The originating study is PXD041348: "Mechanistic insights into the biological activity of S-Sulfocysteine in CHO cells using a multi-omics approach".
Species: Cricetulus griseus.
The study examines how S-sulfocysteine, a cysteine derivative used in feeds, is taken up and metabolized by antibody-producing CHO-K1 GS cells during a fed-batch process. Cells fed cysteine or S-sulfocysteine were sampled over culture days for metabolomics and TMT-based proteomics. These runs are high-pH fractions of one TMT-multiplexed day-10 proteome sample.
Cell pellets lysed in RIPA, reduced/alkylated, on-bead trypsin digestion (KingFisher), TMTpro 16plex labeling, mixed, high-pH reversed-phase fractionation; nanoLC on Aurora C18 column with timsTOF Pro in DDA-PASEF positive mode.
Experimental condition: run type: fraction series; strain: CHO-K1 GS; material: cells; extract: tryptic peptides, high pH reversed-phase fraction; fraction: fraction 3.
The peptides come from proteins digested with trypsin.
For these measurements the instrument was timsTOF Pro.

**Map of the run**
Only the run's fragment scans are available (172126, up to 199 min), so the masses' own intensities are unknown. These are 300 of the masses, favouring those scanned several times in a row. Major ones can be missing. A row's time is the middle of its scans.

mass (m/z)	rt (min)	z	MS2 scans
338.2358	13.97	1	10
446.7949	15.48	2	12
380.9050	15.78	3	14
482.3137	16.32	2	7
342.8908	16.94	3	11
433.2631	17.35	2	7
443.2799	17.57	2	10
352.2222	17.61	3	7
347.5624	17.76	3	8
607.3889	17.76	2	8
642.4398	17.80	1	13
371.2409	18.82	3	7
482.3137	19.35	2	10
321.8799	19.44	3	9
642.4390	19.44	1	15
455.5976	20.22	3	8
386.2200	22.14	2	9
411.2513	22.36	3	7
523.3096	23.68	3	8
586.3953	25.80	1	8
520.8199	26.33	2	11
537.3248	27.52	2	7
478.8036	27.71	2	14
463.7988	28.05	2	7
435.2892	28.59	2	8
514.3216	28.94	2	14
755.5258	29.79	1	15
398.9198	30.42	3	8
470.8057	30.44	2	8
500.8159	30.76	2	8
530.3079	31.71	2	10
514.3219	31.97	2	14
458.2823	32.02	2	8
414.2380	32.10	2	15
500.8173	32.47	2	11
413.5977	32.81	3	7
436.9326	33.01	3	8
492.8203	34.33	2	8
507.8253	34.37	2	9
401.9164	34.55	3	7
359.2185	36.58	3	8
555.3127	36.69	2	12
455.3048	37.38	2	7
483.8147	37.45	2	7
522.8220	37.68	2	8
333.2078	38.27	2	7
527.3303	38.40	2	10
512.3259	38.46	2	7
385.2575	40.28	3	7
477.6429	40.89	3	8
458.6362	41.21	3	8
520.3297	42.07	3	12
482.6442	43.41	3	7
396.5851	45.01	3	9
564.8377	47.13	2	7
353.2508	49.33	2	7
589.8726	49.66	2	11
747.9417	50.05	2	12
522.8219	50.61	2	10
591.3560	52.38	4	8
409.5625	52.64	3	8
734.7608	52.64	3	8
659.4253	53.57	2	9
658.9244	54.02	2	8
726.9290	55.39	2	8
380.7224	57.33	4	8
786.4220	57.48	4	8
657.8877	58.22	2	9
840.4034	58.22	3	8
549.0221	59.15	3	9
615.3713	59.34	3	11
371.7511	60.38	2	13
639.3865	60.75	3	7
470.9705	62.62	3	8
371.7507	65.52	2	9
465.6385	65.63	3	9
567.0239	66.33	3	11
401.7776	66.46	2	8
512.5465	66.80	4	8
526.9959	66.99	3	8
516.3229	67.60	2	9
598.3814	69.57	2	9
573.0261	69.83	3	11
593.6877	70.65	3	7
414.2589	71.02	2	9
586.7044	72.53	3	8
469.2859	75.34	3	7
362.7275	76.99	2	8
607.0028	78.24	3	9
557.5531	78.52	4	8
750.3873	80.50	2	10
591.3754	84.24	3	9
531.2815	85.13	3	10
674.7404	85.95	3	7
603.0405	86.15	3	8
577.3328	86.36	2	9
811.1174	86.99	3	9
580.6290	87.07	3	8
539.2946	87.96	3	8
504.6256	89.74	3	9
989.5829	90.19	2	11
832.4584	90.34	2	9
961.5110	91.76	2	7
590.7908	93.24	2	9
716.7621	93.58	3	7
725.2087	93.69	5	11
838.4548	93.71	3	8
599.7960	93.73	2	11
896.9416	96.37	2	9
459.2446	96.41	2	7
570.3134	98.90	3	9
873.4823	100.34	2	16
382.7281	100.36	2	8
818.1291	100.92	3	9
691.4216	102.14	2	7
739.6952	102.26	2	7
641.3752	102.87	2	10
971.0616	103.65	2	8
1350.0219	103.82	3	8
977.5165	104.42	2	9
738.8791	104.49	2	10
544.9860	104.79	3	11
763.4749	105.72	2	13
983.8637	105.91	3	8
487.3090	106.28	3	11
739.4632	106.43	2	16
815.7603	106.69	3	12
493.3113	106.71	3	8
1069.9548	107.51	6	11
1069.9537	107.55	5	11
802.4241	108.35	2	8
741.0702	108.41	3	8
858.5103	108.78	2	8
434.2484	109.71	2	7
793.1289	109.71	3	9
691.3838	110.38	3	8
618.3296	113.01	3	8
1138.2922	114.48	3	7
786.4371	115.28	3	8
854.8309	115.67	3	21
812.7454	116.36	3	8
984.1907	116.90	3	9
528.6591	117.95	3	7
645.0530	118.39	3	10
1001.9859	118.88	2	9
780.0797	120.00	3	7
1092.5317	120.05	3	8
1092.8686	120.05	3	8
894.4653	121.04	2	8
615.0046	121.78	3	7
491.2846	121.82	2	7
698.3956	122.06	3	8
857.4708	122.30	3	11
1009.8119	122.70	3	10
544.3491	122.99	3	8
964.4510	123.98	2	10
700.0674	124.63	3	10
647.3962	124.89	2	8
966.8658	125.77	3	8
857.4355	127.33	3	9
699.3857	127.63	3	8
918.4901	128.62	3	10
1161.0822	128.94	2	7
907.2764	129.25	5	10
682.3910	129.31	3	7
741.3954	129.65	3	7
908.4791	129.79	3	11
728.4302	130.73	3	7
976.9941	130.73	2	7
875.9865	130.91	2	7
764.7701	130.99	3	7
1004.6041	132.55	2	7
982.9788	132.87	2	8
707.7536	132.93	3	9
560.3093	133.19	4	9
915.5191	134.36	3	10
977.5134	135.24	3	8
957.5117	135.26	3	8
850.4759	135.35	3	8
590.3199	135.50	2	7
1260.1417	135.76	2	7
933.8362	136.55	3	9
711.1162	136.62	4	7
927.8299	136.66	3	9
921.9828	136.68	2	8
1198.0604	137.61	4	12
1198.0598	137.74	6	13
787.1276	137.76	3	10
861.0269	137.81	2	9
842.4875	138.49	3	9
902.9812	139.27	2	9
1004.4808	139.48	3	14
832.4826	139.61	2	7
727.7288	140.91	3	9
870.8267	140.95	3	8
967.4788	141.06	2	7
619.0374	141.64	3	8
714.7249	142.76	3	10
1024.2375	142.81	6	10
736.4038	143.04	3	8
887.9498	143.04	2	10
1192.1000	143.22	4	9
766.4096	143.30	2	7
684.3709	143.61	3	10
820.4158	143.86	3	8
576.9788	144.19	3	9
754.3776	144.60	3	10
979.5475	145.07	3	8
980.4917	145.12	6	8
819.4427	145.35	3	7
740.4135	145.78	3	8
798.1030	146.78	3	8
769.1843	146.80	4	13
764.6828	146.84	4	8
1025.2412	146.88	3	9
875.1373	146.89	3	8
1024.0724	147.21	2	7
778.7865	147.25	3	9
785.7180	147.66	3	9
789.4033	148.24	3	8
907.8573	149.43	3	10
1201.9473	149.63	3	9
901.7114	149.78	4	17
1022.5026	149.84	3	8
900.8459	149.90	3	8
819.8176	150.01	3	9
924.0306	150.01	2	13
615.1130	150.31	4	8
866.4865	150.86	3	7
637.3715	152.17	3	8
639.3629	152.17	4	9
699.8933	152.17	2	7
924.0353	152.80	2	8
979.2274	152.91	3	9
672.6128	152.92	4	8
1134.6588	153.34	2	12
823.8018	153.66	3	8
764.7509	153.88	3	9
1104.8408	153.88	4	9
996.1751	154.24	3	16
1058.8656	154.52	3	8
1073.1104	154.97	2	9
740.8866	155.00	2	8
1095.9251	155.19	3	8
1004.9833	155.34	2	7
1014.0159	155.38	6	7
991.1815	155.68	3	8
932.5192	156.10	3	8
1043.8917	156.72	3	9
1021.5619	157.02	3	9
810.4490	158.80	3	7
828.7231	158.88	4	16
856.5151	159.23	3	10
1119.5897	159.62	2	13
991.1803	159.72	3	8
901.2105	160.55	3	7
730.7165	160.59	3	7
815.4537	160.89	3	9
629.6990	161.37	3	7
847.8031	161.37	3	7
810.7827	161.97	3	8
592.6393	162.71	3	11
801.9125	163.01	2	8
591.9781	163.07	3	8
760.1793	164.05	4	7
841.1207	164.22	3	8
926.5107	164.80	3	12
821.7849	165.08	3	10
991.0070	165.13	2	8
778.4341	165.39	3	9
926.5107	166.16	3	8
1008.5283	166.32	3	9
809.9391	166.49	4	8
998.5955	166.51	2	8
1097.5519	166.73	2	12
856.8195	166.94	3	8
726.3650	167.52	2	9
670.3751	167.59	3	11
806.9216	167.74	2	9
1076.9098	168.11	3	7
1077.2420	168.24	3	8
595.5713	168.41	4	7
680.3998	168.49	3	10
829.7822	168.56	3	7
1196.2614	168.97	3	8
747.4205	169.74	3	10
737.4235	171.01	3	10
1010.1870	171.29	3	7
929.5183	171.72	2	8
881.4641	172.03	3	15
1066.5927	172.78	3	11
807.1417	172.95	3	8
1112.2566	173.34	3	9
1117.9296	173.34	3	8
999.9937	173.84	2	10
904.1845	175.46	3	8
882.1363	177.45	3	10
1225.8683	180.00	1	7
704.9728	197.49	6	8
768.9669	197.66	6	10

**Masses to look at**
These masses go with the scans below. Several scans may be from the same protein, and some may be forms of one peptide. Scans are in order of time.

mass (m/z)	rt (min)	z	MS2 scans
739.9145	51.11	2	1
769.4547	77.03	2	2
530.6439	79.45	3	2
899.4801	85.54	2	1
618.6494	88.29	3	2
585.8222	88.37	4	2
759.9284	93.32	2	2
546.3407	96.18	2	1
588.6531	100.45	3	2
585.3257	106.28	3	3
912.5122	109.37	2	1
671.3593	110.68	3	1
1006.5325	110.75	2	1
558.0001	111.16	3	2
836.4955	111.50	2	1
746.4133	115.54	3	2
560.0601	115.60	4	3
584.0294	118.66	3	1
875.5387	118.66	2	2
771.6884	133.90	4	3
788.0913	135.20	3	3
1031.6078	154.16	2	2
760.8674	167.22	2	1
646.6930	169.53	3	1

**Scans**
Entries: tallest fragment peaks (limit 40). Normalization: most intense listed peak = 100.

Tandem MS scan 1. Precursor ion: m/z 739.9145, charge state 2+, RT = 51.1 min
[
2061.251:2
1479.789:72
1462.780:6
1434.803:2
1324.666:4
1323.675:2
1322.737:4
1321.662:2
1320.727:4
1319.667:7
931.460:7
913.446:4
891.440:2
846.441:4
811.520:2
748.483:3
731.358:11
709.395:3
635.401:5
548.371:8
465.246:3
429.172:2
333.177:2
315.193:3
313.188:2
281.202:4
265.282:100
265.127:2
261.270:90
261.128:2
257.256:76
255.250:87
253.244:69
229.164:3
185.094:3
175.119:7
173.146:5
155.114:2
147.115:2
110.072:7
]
Annotation: 548.371 (y2), 635.401 (y3), 748.483 (y4), 465.246 (b1), 731.358 (b3), 931.460 (b5), 913.446 (b5-H2O), 110.072 (imm. H)
Proposed sequence: (+304.21)-C(+57.02)HELSPK(+304.21), 0.90

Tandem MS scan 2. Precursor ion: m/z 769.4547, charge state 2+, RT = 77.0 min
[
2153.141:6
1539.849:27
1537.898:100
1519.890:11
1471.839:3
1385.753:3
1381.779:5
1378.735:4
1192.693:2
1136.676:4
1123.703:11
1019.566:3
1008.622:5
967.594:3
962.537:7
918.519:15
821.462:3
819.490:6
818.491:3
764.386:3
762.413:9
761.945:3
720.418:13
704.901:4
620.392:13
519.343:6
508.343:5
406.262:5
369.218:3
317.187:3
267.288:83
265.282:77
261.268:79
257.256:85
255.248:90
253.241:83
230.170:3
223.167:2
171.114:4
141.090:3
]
Annotation: 508.343 (y2), 720.418 (y4), 821.462 (y5), 918.519 (y6), 1019.566 (y7), 406.262 (b1), 519.343 (b2), 620.392 (b3), 818.491 (b5), 1537.898 (precursor)
Proposed sequence: (+304.21)-TLTPTPDGK(+304.21), 0.90

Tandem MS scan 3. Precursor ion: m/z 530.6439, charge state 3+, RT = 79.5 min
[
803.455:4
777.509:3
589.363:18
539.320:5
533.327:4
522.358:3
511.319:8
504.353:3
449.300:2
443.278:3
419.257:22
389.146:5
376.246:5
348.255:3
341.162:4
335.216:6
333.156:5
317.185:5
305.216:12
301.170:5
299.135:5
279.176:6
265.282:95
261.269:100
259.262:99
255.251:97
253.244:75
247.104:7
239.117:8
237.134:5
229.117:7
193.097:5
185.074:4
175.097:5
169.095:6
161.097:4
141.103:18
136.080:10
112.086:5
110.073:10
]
Annotation: none made
Proposed sequence: unassigned

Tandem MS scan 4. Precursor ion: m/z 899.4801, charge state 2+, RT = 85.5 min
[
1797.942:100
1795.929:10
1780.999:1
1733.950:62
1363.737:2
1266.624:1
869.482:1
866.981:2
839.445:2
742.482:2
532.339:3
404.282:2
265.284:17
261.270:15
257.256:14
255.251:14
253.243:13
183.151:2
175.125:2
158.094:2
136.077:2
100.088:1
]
Annotation: 1266.624 (y11), 404.282 (b1), 532.339 (b2), 742.482 (b4), 1363.737 (b10), 158.094 (y1-NH3), 136.077 (imm. Y)
Proposed sequence: (+304.21)-VQPIYGGTNEIM(+15.99)R, 0.90

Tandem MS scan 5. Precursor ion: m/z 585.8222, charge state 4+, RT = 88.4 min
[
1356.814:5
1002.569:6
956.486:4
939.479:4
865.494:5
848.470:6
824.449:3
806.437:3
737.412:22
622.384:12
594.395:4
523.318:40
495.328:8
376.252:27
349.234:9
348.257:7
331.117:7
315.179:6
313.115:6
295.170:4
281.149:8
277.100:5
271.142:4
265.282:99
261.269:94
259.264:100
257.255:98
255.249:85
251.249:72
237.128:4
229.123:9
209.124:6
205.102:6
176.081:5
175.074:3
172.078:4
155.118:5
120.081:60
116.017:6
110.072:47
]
Annotation: 865.494 (y4), 1002.569 (y5), 1356.814 (y8), 376.252 (b1), 523.318 (b2), 622.384 (b3), 737.412 (b4), 824.449 (b5), 848.470 (y4-NH3), 806.437 (b5-H2O), 348.257 (a1), 495.328 (a2), 594.395 (a3), 110.072 (imm. H), 120.081 (imm. F)
Proposed sequence: (+304.21)-AFVDSC(+57.02)LQLHEEK(+304.21)R, 0.99

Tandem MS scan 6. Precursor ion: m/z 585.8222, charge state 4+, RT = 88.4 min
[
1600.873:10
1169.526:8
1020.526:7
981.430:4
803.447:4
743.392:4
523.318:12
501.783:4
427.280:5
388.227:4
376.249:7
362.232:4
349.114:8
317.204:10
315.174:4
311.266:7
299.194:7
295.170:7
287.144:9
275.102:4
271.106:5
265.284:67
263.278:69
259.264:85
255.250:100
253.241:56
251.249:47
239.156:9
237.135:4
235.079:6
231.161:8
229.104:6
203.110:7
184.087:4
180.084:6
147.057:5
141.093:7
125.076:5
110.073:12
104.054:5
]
Annotation: 501.783 (y5++), 376.249 (b1), 523.318 (b2), 110.073 (imm. H)
Proposed sequence: (+304.21)-AFVDSC(+57.02)LQLHEEK(+304.21)R, 0.60

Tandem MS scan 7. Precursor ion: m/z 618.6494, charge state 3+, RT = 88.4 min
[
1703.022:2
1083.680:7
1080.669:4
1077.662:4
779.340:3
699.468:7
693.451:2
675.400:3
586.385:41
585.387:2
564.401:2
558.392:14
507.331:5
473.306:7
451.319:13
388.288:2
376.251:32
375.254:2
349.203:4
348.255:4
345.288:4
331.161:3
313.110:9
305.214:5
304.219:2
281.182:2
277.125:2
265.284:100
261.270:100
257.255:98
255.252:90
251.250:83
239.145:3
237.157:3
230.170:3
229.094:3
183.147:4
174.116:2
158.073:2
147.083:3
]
Annotation: none made
Proposed sequence: unassigned

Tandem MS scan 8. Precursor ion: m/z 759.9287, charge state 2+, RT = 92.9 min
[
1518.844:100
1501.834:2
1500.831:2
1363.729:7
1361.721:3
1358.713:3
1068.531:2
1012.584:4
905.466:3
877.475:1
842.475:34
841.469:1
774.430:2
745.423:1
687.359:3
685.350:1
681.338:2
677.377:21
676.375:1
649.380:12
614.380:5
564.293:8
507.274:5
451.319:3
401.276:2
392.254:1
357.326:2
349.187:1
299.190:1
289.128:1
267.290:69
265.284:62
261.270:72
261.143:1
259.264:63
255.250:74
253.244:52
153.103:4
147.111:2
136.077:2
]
Annotation: 451.319 (y1), 614.380 (y2), 745.423 (y3), 842.475 (y4), 1012.584 (y6), 507.274 (b2), 564.293 (b3), 677.377 (b4), 774.430 (b5), 905.466 (b6), 1068.531 (b7), 649.380 (a4), 877.475 (a6), 1518.844 (precursor), 136.077 (imm. Y)
Proposed sequence: (+304.21)-SDGIPMYK(+304.21), 0.90

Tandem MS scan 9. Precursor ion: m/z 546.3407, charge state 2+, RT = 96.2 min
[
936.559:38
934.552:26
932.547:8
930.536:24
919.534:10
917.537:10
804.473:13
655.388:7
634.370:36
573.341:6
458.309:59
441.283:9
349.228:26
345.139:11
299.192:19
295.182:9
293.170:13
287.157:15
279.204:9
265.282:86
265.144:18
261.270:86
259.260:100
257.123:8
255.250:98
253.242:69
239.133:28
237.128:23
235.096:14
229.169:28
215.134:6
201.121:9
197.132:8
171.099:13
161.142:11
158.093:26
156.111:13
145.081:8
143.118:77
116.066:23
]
Annotation: 458.309 (y4), 573.341 (y5), 634.370 (b3), 804.473 (b5), 158.093 (y1-NH3), 441.283 (y4-NH3)
Proposed sequence: (+304.21)-LTDIGIR, 0.50

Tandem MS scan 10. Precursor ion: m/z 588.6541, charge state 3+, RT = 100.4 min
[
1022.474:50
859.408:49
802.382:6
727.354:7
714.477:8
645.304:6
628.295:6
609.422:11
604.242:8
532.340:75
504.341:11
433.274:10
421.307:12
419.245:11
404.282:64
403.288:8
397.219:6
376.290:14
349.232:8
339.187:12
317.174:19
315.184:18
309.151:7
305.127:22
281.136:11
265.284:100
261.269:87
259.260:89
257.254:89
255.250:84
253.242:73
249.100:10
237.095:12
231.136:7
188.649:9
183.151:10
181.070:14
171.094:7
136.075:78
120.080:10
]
Annotation: 419.245 (y3), 802.382 (y7), 859.408 (y8), 1022.474 (y9), 404.282 (b1), 532.340 (b2), 645.304 (y5-NH3), 727.354 (y6-H2O), 376.290 (a1), 504.341 (a2), 136.075 (imm. Y)
Proposed sequence: (+304.21)-VQPIYGGT(-18.01)NEIMR, 0.80; else (+304.21)-VQPIYGGTNE(-18.01)IMR, 0.05
Positional isomers that this scan does not fully resolve.

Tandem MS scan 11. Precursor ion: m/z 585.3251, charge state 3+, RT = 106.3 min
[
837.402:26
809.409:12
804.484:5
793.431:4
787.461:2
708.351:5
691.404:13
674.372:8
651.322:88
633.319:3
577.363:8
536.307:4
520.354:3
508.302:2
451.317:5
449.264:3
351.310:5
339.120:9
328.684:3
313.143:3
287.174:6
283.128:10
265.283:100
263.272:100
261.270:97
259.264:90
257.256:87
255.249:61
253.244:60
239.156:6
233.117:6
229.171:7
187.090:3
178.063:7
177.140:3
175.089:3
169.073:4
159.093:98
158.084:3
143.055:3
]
Annotation: 451.317 (y1), 577.363 (y3), 691.404 (y4), 804.484 (y5), 449.264 (b2), 651.322 (b4), 837.402 (b5), 674.372 (y4-NH3), 787.461 (y5-NH3), 633.319 (b4-H2O), 508.302 (a3), 809.409 (a5), 159.093 (imm. W)
Proposed sequence: (+304.21)-SGSDWILNGS(-18.01)K(+304.21), 0.85

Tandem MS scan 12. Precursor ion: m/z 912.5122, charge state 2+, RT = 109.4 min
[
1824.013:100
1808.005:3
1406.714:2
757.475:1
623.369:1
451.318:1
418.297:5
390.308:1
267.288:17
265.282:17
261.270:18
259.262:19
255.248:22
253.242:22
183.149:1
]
Annotation: 451.318 (y1), 623.369 (y3), 1406.714 (y10), 418.297 (b1), 757.475 (b4), 1824.013 (precursor)
Proposed sequence: (+304.21)-LPLEMNAQGDK(+304.21), 0.90

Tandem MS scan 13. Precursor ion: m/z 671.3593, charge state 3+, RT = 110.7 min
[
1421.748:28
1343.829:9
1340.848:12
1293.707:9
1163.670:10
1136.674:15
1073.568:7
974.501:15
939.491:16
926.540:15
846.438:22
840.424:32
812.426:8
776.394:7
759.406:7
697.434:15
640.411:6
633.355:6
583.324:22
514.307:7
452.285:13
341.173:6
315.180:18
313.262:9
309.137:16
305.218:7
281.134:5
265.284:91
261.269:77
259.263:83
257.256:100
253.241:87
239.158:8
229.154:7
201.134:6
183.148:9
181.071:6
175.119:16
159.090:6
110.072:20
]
Annotation: 175.119 (y1), 759.406 (y7), 846.438 (y8), 974.501 (y9), 1073.568 (y10), 452.285 (b1), 583.324 (b2), 840.424 (b4), 939.491 (b5), 812.426 (a4)
Proposed sequence: (+304.21)-FMQEVVQSQQAAVSR, 0.99

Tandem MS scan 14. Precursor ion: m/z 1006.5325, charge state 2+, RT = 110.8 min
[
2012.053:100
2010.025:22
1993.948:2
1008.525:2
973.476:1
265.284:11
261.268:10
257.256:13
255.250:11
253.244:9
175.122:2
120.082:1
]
Annotation: 175.122 (y1), 2012.053 (precursor), 120.082 (imm. F)
Proposed sequence: (+304.21)-FMQEVVQSQQAAVSR, 0.60

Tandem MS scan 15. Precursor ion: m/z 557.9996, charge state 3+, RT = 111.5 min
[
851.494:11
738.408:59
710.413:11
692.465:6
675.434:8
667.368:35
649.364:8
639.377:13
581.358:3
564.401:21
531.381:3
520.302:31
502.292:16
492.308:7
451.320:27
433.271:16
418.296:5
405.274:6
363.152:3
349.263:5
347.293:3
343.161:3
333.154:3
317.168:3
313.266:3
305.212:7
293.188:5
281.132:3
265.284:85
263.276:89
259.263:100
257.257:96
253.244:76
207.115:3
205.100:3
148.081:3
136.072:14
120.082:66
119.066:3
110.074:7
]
Annotation: 451.320 (y1), 564.401 (y2), 692.465 (y3), 433.271 (b1), 520.302 (b2), 667.368 (b3), 738.408 (b4), 851.494 (b5), 675.434 (y3-NH3), 502.292 (b2-H2O), 649.364 (b3-H2O), 405.274 (a1), 492.308 (a2), 639.377 (a3), 710.413 (a4), 120.082 (imm. F), 305.212 (whole tag)
Proposed sequence: (+304.21)-QSFALEQLK(+304.21), 0.99

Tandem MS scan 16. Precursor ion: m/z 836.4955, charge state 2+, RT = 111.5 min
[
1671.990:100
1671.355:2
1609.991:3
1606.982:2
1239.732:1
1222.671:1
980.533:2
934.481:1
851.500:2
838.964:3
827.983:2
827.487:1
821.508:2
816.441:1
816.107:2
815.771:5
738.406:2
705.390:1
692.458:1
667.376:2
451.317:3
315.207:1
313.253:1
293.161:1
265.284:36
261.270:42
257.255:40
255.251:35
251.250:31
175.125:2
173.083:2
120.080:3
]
The same neutral mass as scan 15, in a different charge state and at about the same time. The peaks in common include that scan's b3, b4, b5, y1 and y3.
Annotation: 451.317 (y1), 692.458 (y3), 821.508 (y4), 1239.732 (y8), 667.376 (b3), 738.406 (b4), 851.500 (b5), 980.533 (b6), 827.487 (precursor-H2O++), 827.983 (precursor-NH3++), 1671.990 (precursor), 120.080 (imm. F)
Proposed sequence: (+304.21)-QSFALEQLK(+304.21), 0.90

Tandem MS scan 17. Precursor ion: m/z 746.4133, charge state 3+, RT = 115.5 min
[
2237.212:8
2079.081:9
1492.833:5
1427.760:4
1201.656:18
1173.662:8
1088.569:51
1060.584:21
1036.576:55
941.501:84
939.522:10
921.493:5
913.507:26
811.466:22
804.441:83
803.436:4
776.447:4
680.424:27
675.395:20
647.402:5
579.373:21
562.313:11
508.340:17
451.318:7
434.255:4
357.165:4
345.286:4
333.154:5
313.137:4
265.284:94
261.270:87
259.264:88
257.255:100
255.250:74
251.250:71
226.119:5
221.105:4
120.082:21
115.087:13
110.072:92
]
Annotation: 451.318 (y1), 508.340 (y2), 579.373 (y3), 680.424 (y4), 811.466 (y5), 939.522 (y6), 1036.576 (y7), 434.255 (b1), 562.313 (b2), 675.395 (b3), 804.441 (b4), 941.501 (b5), 1088.569 (b6), 1201.656 (b7), 647.402 (a3), 776.447 (a4), 913.507 (a5), 1173.662 (a7), 2237.212 (precursor), 226.119 (int PQ), 110.072 (imm. H), 120.082 (imm. F)
Proposed sequence: (+304.21)-EQIEHFIPQMTAGK(+304.21), 0.99

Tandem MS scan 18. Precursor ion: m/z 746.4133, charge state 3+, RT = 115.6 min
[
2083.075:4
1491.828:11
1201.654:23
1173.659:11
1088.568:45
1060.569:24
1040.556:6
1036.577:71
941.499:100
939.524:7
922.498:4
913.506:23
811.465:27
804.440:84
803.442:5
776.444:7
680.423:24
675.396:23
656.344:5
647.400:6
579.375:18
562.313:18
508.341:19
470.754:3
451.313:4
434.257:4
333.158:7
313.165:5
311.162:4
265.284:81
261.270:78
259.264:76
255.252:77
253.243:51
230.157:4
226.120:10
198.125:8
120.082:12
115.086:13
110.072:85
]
Same precursor as scan 17 and at about the same time. Shared peaks include that scan's b7, y1, y2, y3, y4, y5, y6 and y7.
Annotation: 451.313 (y1), 508.341 (y2), 579.375 (y3), 680.423 (y4), 811.465 (y5), 939.524 (y6), 1036.577 (y7), 434.257 (b1), 562.313 (b2), 675.396 (b3), 804.440 (b4), 941.499 (b5), 1088.568 (b6), 1201.654 (b7), 922.498 (y6-NH3), 647.400 (a3), 776.444 (a4), 913.506 (a5), 1060.569 (a6), 1173.659 (a7), 198.125 (int PQ-CO), 226.120 (int PQ), 110.072 (imm. H), 120.082 (imm. F)
Proposed sequence: (+304.21)-EQIEHFIPQMTAGK(+304.21), 0.99

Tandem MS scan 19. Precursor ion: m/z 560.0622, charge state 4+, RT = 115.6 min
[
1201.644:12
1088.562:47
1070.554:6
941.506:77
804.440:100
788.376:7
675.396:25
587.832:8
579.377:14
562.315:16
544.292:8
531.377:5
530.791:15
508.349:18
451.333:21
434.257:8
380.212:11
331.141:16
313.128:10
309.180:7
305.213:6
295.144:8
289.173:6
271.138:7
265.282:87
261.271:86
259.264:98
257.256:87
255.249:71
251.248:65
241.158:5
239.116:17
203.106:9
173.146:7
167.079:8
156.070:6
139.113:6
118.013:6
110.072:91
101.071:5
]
Same neutral mass as scan 17, at another charge and at about the same time. Recurring here: that scan's b2, b3, b4, b5, b6, b7, y2 and y3.
Annotation: 508.349 (y2), 579.377 (y3), 434.257 (b1), 562.315 (b2), 675.396 (b3), 804.440 (b4), 941.506 (b5), 1088.562 (b6), 1201.644 (b7), 1070.554 (b6-H2O), 101.071 (imm. Q), 110.072 (imm. H), 305.213 (whole tag)
Proposed sequence: (+304.21)-EQIEHFIPQMTAGK(+304.21), 0.99

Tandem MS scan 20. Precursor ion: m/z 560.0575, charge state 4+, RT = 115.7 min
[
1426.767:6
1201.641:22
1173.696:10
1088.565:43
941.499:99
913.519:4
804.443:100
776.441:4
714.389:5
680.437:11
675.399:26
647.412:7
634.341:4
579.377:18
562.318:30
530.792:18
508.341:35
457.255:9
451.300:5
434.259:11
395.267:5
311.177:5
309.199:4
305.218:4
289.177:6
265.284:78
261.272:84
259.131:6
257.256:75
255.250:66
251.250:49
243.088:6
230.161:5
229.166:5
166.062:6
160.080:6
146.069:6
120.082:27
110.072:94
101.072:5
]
Same neutral mass as scan 17, in a different charge state and at about the same time. Shared peaks include scan 17's b2, b3, b4, b5, b6, b7, y2 and y3.
Annotation: 508.341 (y2), 579.377 (y3), 434.259 (b1), 562.318 (b2), 675.399 (b3), 804.443 (b4), 941.499 (b5), 1088.565 (b6), 1201.641 (b7), 1426.767 (b9), 647.412 (a3), 101.072 (imm. Q), 110.072 (imm. H), 120.082 (imm. F)
Proposed sequence: (+304.21)-EQIEHFIPQMTAGK(+304.21), 0.99

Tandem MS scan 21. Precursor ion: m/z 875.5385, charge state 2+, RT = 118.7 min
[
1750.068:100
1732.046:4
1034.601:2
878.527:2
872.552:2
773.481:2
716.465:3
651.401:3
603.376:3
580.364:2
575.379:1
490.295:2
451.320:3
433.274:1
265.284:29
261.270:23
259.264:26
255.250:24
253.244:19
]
Annotation: 451.320 (y1), 580.364 (y2), 651.401 (y3), 878.527 (y5), 433.274 (b1), 490.295 (b2), 603.376 (b3), 716.465 (b4), 773.481 (b5), 872.552 (b6), 575.379 (a3), 1750.068 (precursor)
Proposed sequence: (+304.21)-QGLLGVNIAEK(+304.21), 0.90

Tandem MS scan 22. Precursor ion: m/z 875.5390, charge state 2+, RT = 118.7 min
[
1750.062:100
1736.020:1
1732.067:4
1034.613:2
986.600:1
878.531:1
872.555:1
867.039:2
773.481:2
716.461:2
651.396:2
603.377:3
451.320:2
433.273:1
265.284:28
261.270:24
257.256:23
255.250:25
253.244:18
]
Same precursor as scan 21 and at about the same time. Shared peaks include scan 21's b1, b3, b4, b5, b6, y1, y3 and y5.
Annotation: 451.320 (y1), 651.396 (y3), 878.531 (y5), 1034.613 (y7), 433.273 (b1), 603.377 (b3), 716.461 (b4), 773.481 (b5), 872.555 (b6), 986.600 (b7), 867.039 (precursor-NH3++), 1750.062 (precursor)
Proposed sequence: (+304.21)-QGLLGVNIAEK(+304.21), 0.90

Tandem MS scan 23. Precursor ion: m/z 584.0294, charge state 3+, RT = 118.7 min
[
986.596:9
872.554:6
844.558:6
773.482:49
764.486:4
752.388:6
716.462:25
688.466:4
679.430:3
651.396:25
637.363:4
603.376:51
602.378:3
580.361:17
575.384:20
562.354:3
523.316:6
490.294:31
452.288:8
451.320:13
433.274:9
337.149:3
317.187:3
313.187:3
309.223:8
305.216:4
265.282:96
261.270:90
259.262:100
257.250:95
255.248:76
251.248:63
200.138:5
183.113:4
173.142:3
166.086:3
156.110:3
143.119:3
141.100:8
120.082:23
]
Same neutral mass as scan 22, at another charge and at about the same time. Shared peaks include scan 22's b1, b3, b4, b5, b6, b7, y1 and y3.
Annotation: 451.320 (y1), 580.361 (y2), 651.396 (y3), 764.486 (y4), 433.274 (b1), 490.294 (b2), 603.376 (b3), 716.462 (b4), 773.482 (b5), 872.554 (b6), 986.596 (b7), 562.354 (y2-H2O), 575.384 (a3), 688.466 (a4), 844.558 (a6), 305.216 (whole tag)
Proposed sequence: (+304.21)-QGLLGVNIAEK(+304.21), 0.99

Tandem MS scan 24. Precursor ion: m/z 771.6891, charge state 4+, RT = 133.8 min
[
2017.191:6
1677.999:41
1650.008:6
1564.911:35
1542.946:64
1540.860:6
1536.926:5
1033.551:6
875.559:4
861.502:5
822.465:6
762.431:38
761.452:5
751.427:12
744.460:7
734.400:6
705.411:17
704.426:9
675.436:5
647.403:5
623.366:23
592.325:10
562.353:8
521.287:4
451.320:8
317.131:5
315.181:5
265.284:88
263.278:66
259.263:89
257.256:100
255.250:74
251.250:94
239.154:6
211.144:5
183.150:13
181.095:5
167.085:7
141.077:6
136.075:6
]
Relative to scan 12, the neutral mass is about 1259.72 Da heavier. Shared peaks include scan 12's y1 and y3. Moved by the same mass: that scan's b1 to 1677.999 (b11 here), b4 to 2017.191 (b14 here).
Annotation: 451.320 (y1), 623.366 (y3), 751.427 (y4), 822.465 (y5), 521.287 (b2), 592.325 (b3), 705.411 (b4), 762.431 (b5), 861.502 (b6), 1033.551 (b8), 1564.911 (b10), 1677.999 (b11), 2017.191 (b14), 734.400 (y4-NH3), 1536.926 (a10), 1650.008 (a11), 647.403 (int DVK(+304.21)), 704.426 (int GDVK(+304.21))
Proposed sequence: (+304.21)-SEALGVGDVK(+304.21)LPLEMNAQGDK(+304.21), 0.99

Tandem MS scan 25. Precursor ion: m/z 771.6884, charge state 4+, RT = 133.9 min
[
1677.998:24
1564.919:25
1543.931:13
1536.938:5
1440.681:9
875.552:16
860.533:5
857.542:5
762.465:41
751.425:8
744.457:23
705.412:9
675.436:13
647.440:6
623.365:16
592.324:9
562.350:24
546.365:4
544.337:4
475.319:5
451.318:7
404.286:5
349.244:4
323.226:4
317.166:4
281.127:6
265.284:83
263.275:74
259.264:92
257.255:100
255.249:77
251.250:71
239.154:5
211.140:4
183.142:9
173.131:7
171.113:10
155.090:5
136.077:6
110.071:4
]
Same precursor as scan 24 and at about the same time. The peaks in common include that scan's b3, b4, b10, b11, y1, y3 and y4.
Annotation: 451.318 (y1), 623.365 (y3), 751.425 (y4), 592.324 (b3), 705.412 (b4), 1564.919 (b10), 1677.998 (b11)
Proposed sequence: (+304.21)-SEALGVGDVK(+304.21)LPLEMNAQGDK(+304.21), 0.90

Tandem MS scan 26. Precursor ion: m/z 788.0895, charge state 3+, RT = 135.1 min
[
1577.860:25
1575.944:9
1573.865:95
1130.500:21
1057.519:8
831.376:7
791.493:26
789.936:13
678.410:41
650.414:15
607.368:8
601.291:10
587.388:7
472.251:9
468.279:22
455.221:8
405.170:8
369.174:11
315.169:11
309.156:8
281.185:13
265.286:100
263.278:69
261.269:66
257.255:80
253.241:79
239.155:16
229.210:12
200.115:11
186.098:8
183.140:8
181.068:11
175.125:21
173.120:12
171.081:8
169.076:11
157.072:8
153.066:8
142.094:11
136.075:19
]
Annotation: 472.251 (y4), 601.291 (y5), 831.376 (y7), 1130.500 (y10), 468.279 (b1), 678.410 (b3), 791.493 (b4), 455.221 (y4-NH3), 650.414 (a3), 136.075 (imm. Y)
Proposed sequence: (+304.21)-YPLLLQSIGQNTEEPAER, 0.90

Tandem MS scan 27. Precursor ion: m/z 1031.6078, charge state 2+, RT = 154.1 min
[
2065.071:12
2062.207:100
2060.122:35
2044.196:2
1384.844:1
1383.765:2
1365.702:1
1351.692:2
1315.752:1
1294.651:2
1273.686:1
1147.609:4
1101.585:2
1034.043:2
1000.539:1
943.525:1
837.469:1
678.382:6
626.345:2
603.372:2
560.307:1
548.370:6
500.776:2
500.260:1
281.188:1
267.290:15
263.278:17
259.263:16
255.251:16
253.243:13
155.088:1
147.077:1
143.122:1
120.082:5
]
Annotation: 548.370 (y2), 1384.844 (y10), 678.382 (b3), 1383.765 (b10-H2O), 2062.207 (precursor)
Proposed sequence: (+304.21)-ELMPPDTLLSLPK(+304.21), 0.60

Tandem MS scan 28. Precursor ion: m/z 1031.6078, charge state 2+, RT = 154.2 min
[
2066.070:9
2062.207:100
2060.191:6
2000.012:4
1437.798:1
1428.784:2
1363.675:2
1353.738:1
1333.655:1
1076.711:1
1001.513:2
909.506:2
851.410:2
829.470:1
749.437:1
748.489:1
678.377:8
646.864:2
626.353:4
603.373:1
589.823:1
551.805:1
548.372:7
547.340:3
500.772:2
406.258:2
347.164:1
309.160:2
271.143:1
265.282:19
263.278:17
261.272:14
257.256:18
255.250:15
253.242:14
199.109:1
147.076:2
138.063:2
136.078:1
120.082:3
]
Annotation: 548.372 (y2), 748.489 (y4), 547.340 (b2), 678.377 (b3), 749.437 (y11-H2O++), 406.258 (a1), 2062.207 (precursor)
Proposed sequence: (+304.21)-ELMPPDTLLSLPK(+304.21), 0.90

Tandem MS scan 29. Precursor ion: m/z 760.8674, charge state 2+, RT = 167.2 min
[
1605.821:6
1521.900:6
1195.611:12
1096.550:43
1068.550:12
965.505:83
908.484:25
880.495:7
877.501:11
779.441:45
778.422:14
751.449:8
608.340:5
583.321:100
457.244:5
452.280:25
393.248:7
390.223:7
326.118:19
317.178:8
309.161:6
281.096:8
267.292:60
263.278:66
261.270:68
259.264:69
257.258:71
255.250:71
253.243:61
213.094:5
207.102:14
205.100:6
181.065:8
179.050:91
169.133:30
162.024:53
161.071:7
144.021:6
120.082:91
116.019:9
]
Annotation: 179.050 (y1), 326.118 (y2), 452.280 (b1), 583.321 (b2), 779.441 (b4), 908.484 (b5), 965.505 (b6), 1096.550 (b7), 1195.611 (b8), 751.449 (a4), 880.495 (a5), 1068.550 (a7), 120.082 (imm. F)
Proposed sequence: (+304.21)-FMPVEGMVFC(+57.02), 0.99

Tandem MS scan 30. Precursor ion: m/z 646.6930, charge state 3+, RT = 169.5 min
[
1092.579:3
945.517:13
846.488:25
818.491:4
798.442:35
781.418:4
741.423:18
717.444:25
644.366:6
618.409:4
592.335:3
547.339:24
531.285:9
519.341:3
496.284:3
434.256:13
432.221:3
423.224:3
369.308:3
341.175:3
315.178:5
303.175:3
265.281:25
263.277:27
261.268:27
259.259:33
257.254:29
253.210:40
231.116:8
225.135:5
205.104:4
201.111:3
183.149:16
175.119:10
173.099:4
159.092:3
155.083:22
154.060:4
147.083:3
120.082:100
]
Annotation: 175.119 (y1), 303.175 (y2), 432.221 (y3), 531.285 (y4), 644.366 (y5), 741.423 (y6), 798.442 (y7), 945.517 (y8), 1092.579 (y9), 434.256 (b1), 547.339 (b2), 717.444 (b4), 846.488 (b5), 781.418 (y7-NH3), 519.341 (a2), 618.409 (a3), 818.491 (a5), 120.082 (imm. F)
Proposed sequence: (+304.21)-ELVAEFFGPLVEQR, 0.99

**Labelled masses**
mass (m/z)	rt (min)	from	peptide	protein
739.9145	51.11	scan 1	(+304.21)-C(+57.02)HELSPK(+304.21)	Tes
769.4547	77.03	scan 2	(+304.21)-TLTPTPDGK(+304.21)	Rho guanine nucleotide exchange factor 1 (A0A8C2LAQ4)
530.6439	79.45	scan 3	unknown	-
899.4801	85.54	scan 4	(+304.21)-VQPIYGGTNEIM(+15.99)R	Acadl
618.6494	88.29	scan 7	unknown	-
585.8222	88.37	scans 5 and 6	(+304.21)-AFVDSC(+57.02)LQLHEEK(+304.21)R	Acadl
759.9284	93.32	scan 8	(+304.21)-SDGIPMYK(+304.21)	Tes
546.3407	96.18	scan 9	(+304.21)-LTDIGIR (uncertain)	Acadl, if the peptide is right
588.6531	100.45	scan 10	(+304.21)-VQPIYGGT(-18.01)NEIMR (site uncertain)	Acadl
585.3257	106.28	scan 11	(+304.21)-SGSDWILNGS(-18.01)K(+304.21)	Acadl
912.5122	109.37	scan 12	(+304.21)-LPLEMNAQGDK(+304.21)	Tes
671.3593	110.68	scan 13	(+304.21)-FMQEVVQSQQAAVSR	Rho guanine nucleotide exchange factor 1 (A0A8C2LAQ4)
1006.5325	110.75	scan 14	(+304.21)-FMQEVVQSQQAAVSR (uncertain)	Rho guanine nucleotide exchange factor 1 (A0A8C2LAQ4), if the peptide is right
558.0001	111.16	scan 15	(+304.21)-QSFALEQLK(+304.21)	Rho guanine nucleotide exchange factor 1 (A0A8C2LAQ4)
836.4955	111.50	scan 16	(+304.21)-QSFALEQLK(+304.21)	Rho guanine nucleotide exchange factor 1 (A0A8C2LAQ4)
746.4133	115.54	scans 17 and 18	(+304.21)-EQIEHFIPQMTAGK(+304.21)	Acadl
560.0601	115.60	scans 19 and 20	(+304.21)-EQIEHFIPQMTAGK(+304.21)	Acadl
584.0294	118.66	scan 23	(+304.21)-QGLLGVNIAEK(+304.21)	Acadl
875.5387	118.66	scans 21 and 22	(+304.21)-QGLLGVNIAEK(+304.21)	Acadl
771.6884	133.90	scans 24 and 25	(+304.21)-SEALGVGDVK(+304.21)LPLEMNAQGDK(+304.21)	Tes
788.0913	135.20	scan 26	(+304.21)-YPLLLQSIGQNTEEPAER	Rho guanine nucleotide exchange factor 1 (A0A8C2LAQ4)
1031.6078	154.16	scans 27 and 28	(+304.21)-ELMPPDTLLSLPK(+304.21)	Rho guanine nucleotide exchange factor 1 (A0A8C2LAQ4)
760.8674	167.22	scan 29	(+304.21)-FMPVEGMVFC(+57.02)	Tes
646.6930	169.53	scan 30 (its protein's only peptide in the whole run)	(+304.21)-ELVAEFFGPLVEQR	EKC/KEOPS complex subunit GON7-like (A0A8C2N142) (rests on one peptide)

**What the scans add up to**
- Scans 1, 8, 12, 24, 25 and 29: 5 peptides of Testin (Tes, A0A9J7KEE1). These scans cover residues 115-122, 198-204, 218-238 and 430-439 of its 448 residues.
- Scans 2, 13, 15, 16, 26 and 28: 5 peptides of Rho guanine nucleotide exchange factor 1 (A0A8C2LAQ4). These scans cover residues 137-151, 447-459, 566-574, 615-632 and 740-748 of its 1012 residues. Scans 14 and 27 may belong here too.
- Scans 4, 5, 10, 11, 17, 18, 19, 20, 21, 22 and 23: 5 peptides of Long-chain specific acyl-CoA dehydrogenase, mitochondrial (Acadl, A0A061IJV6). These scans cover residues 96-106, 152-165, 191-201, 346-359 and 407-419 of its 430 residues. Scans 6 and 9 may belong here too.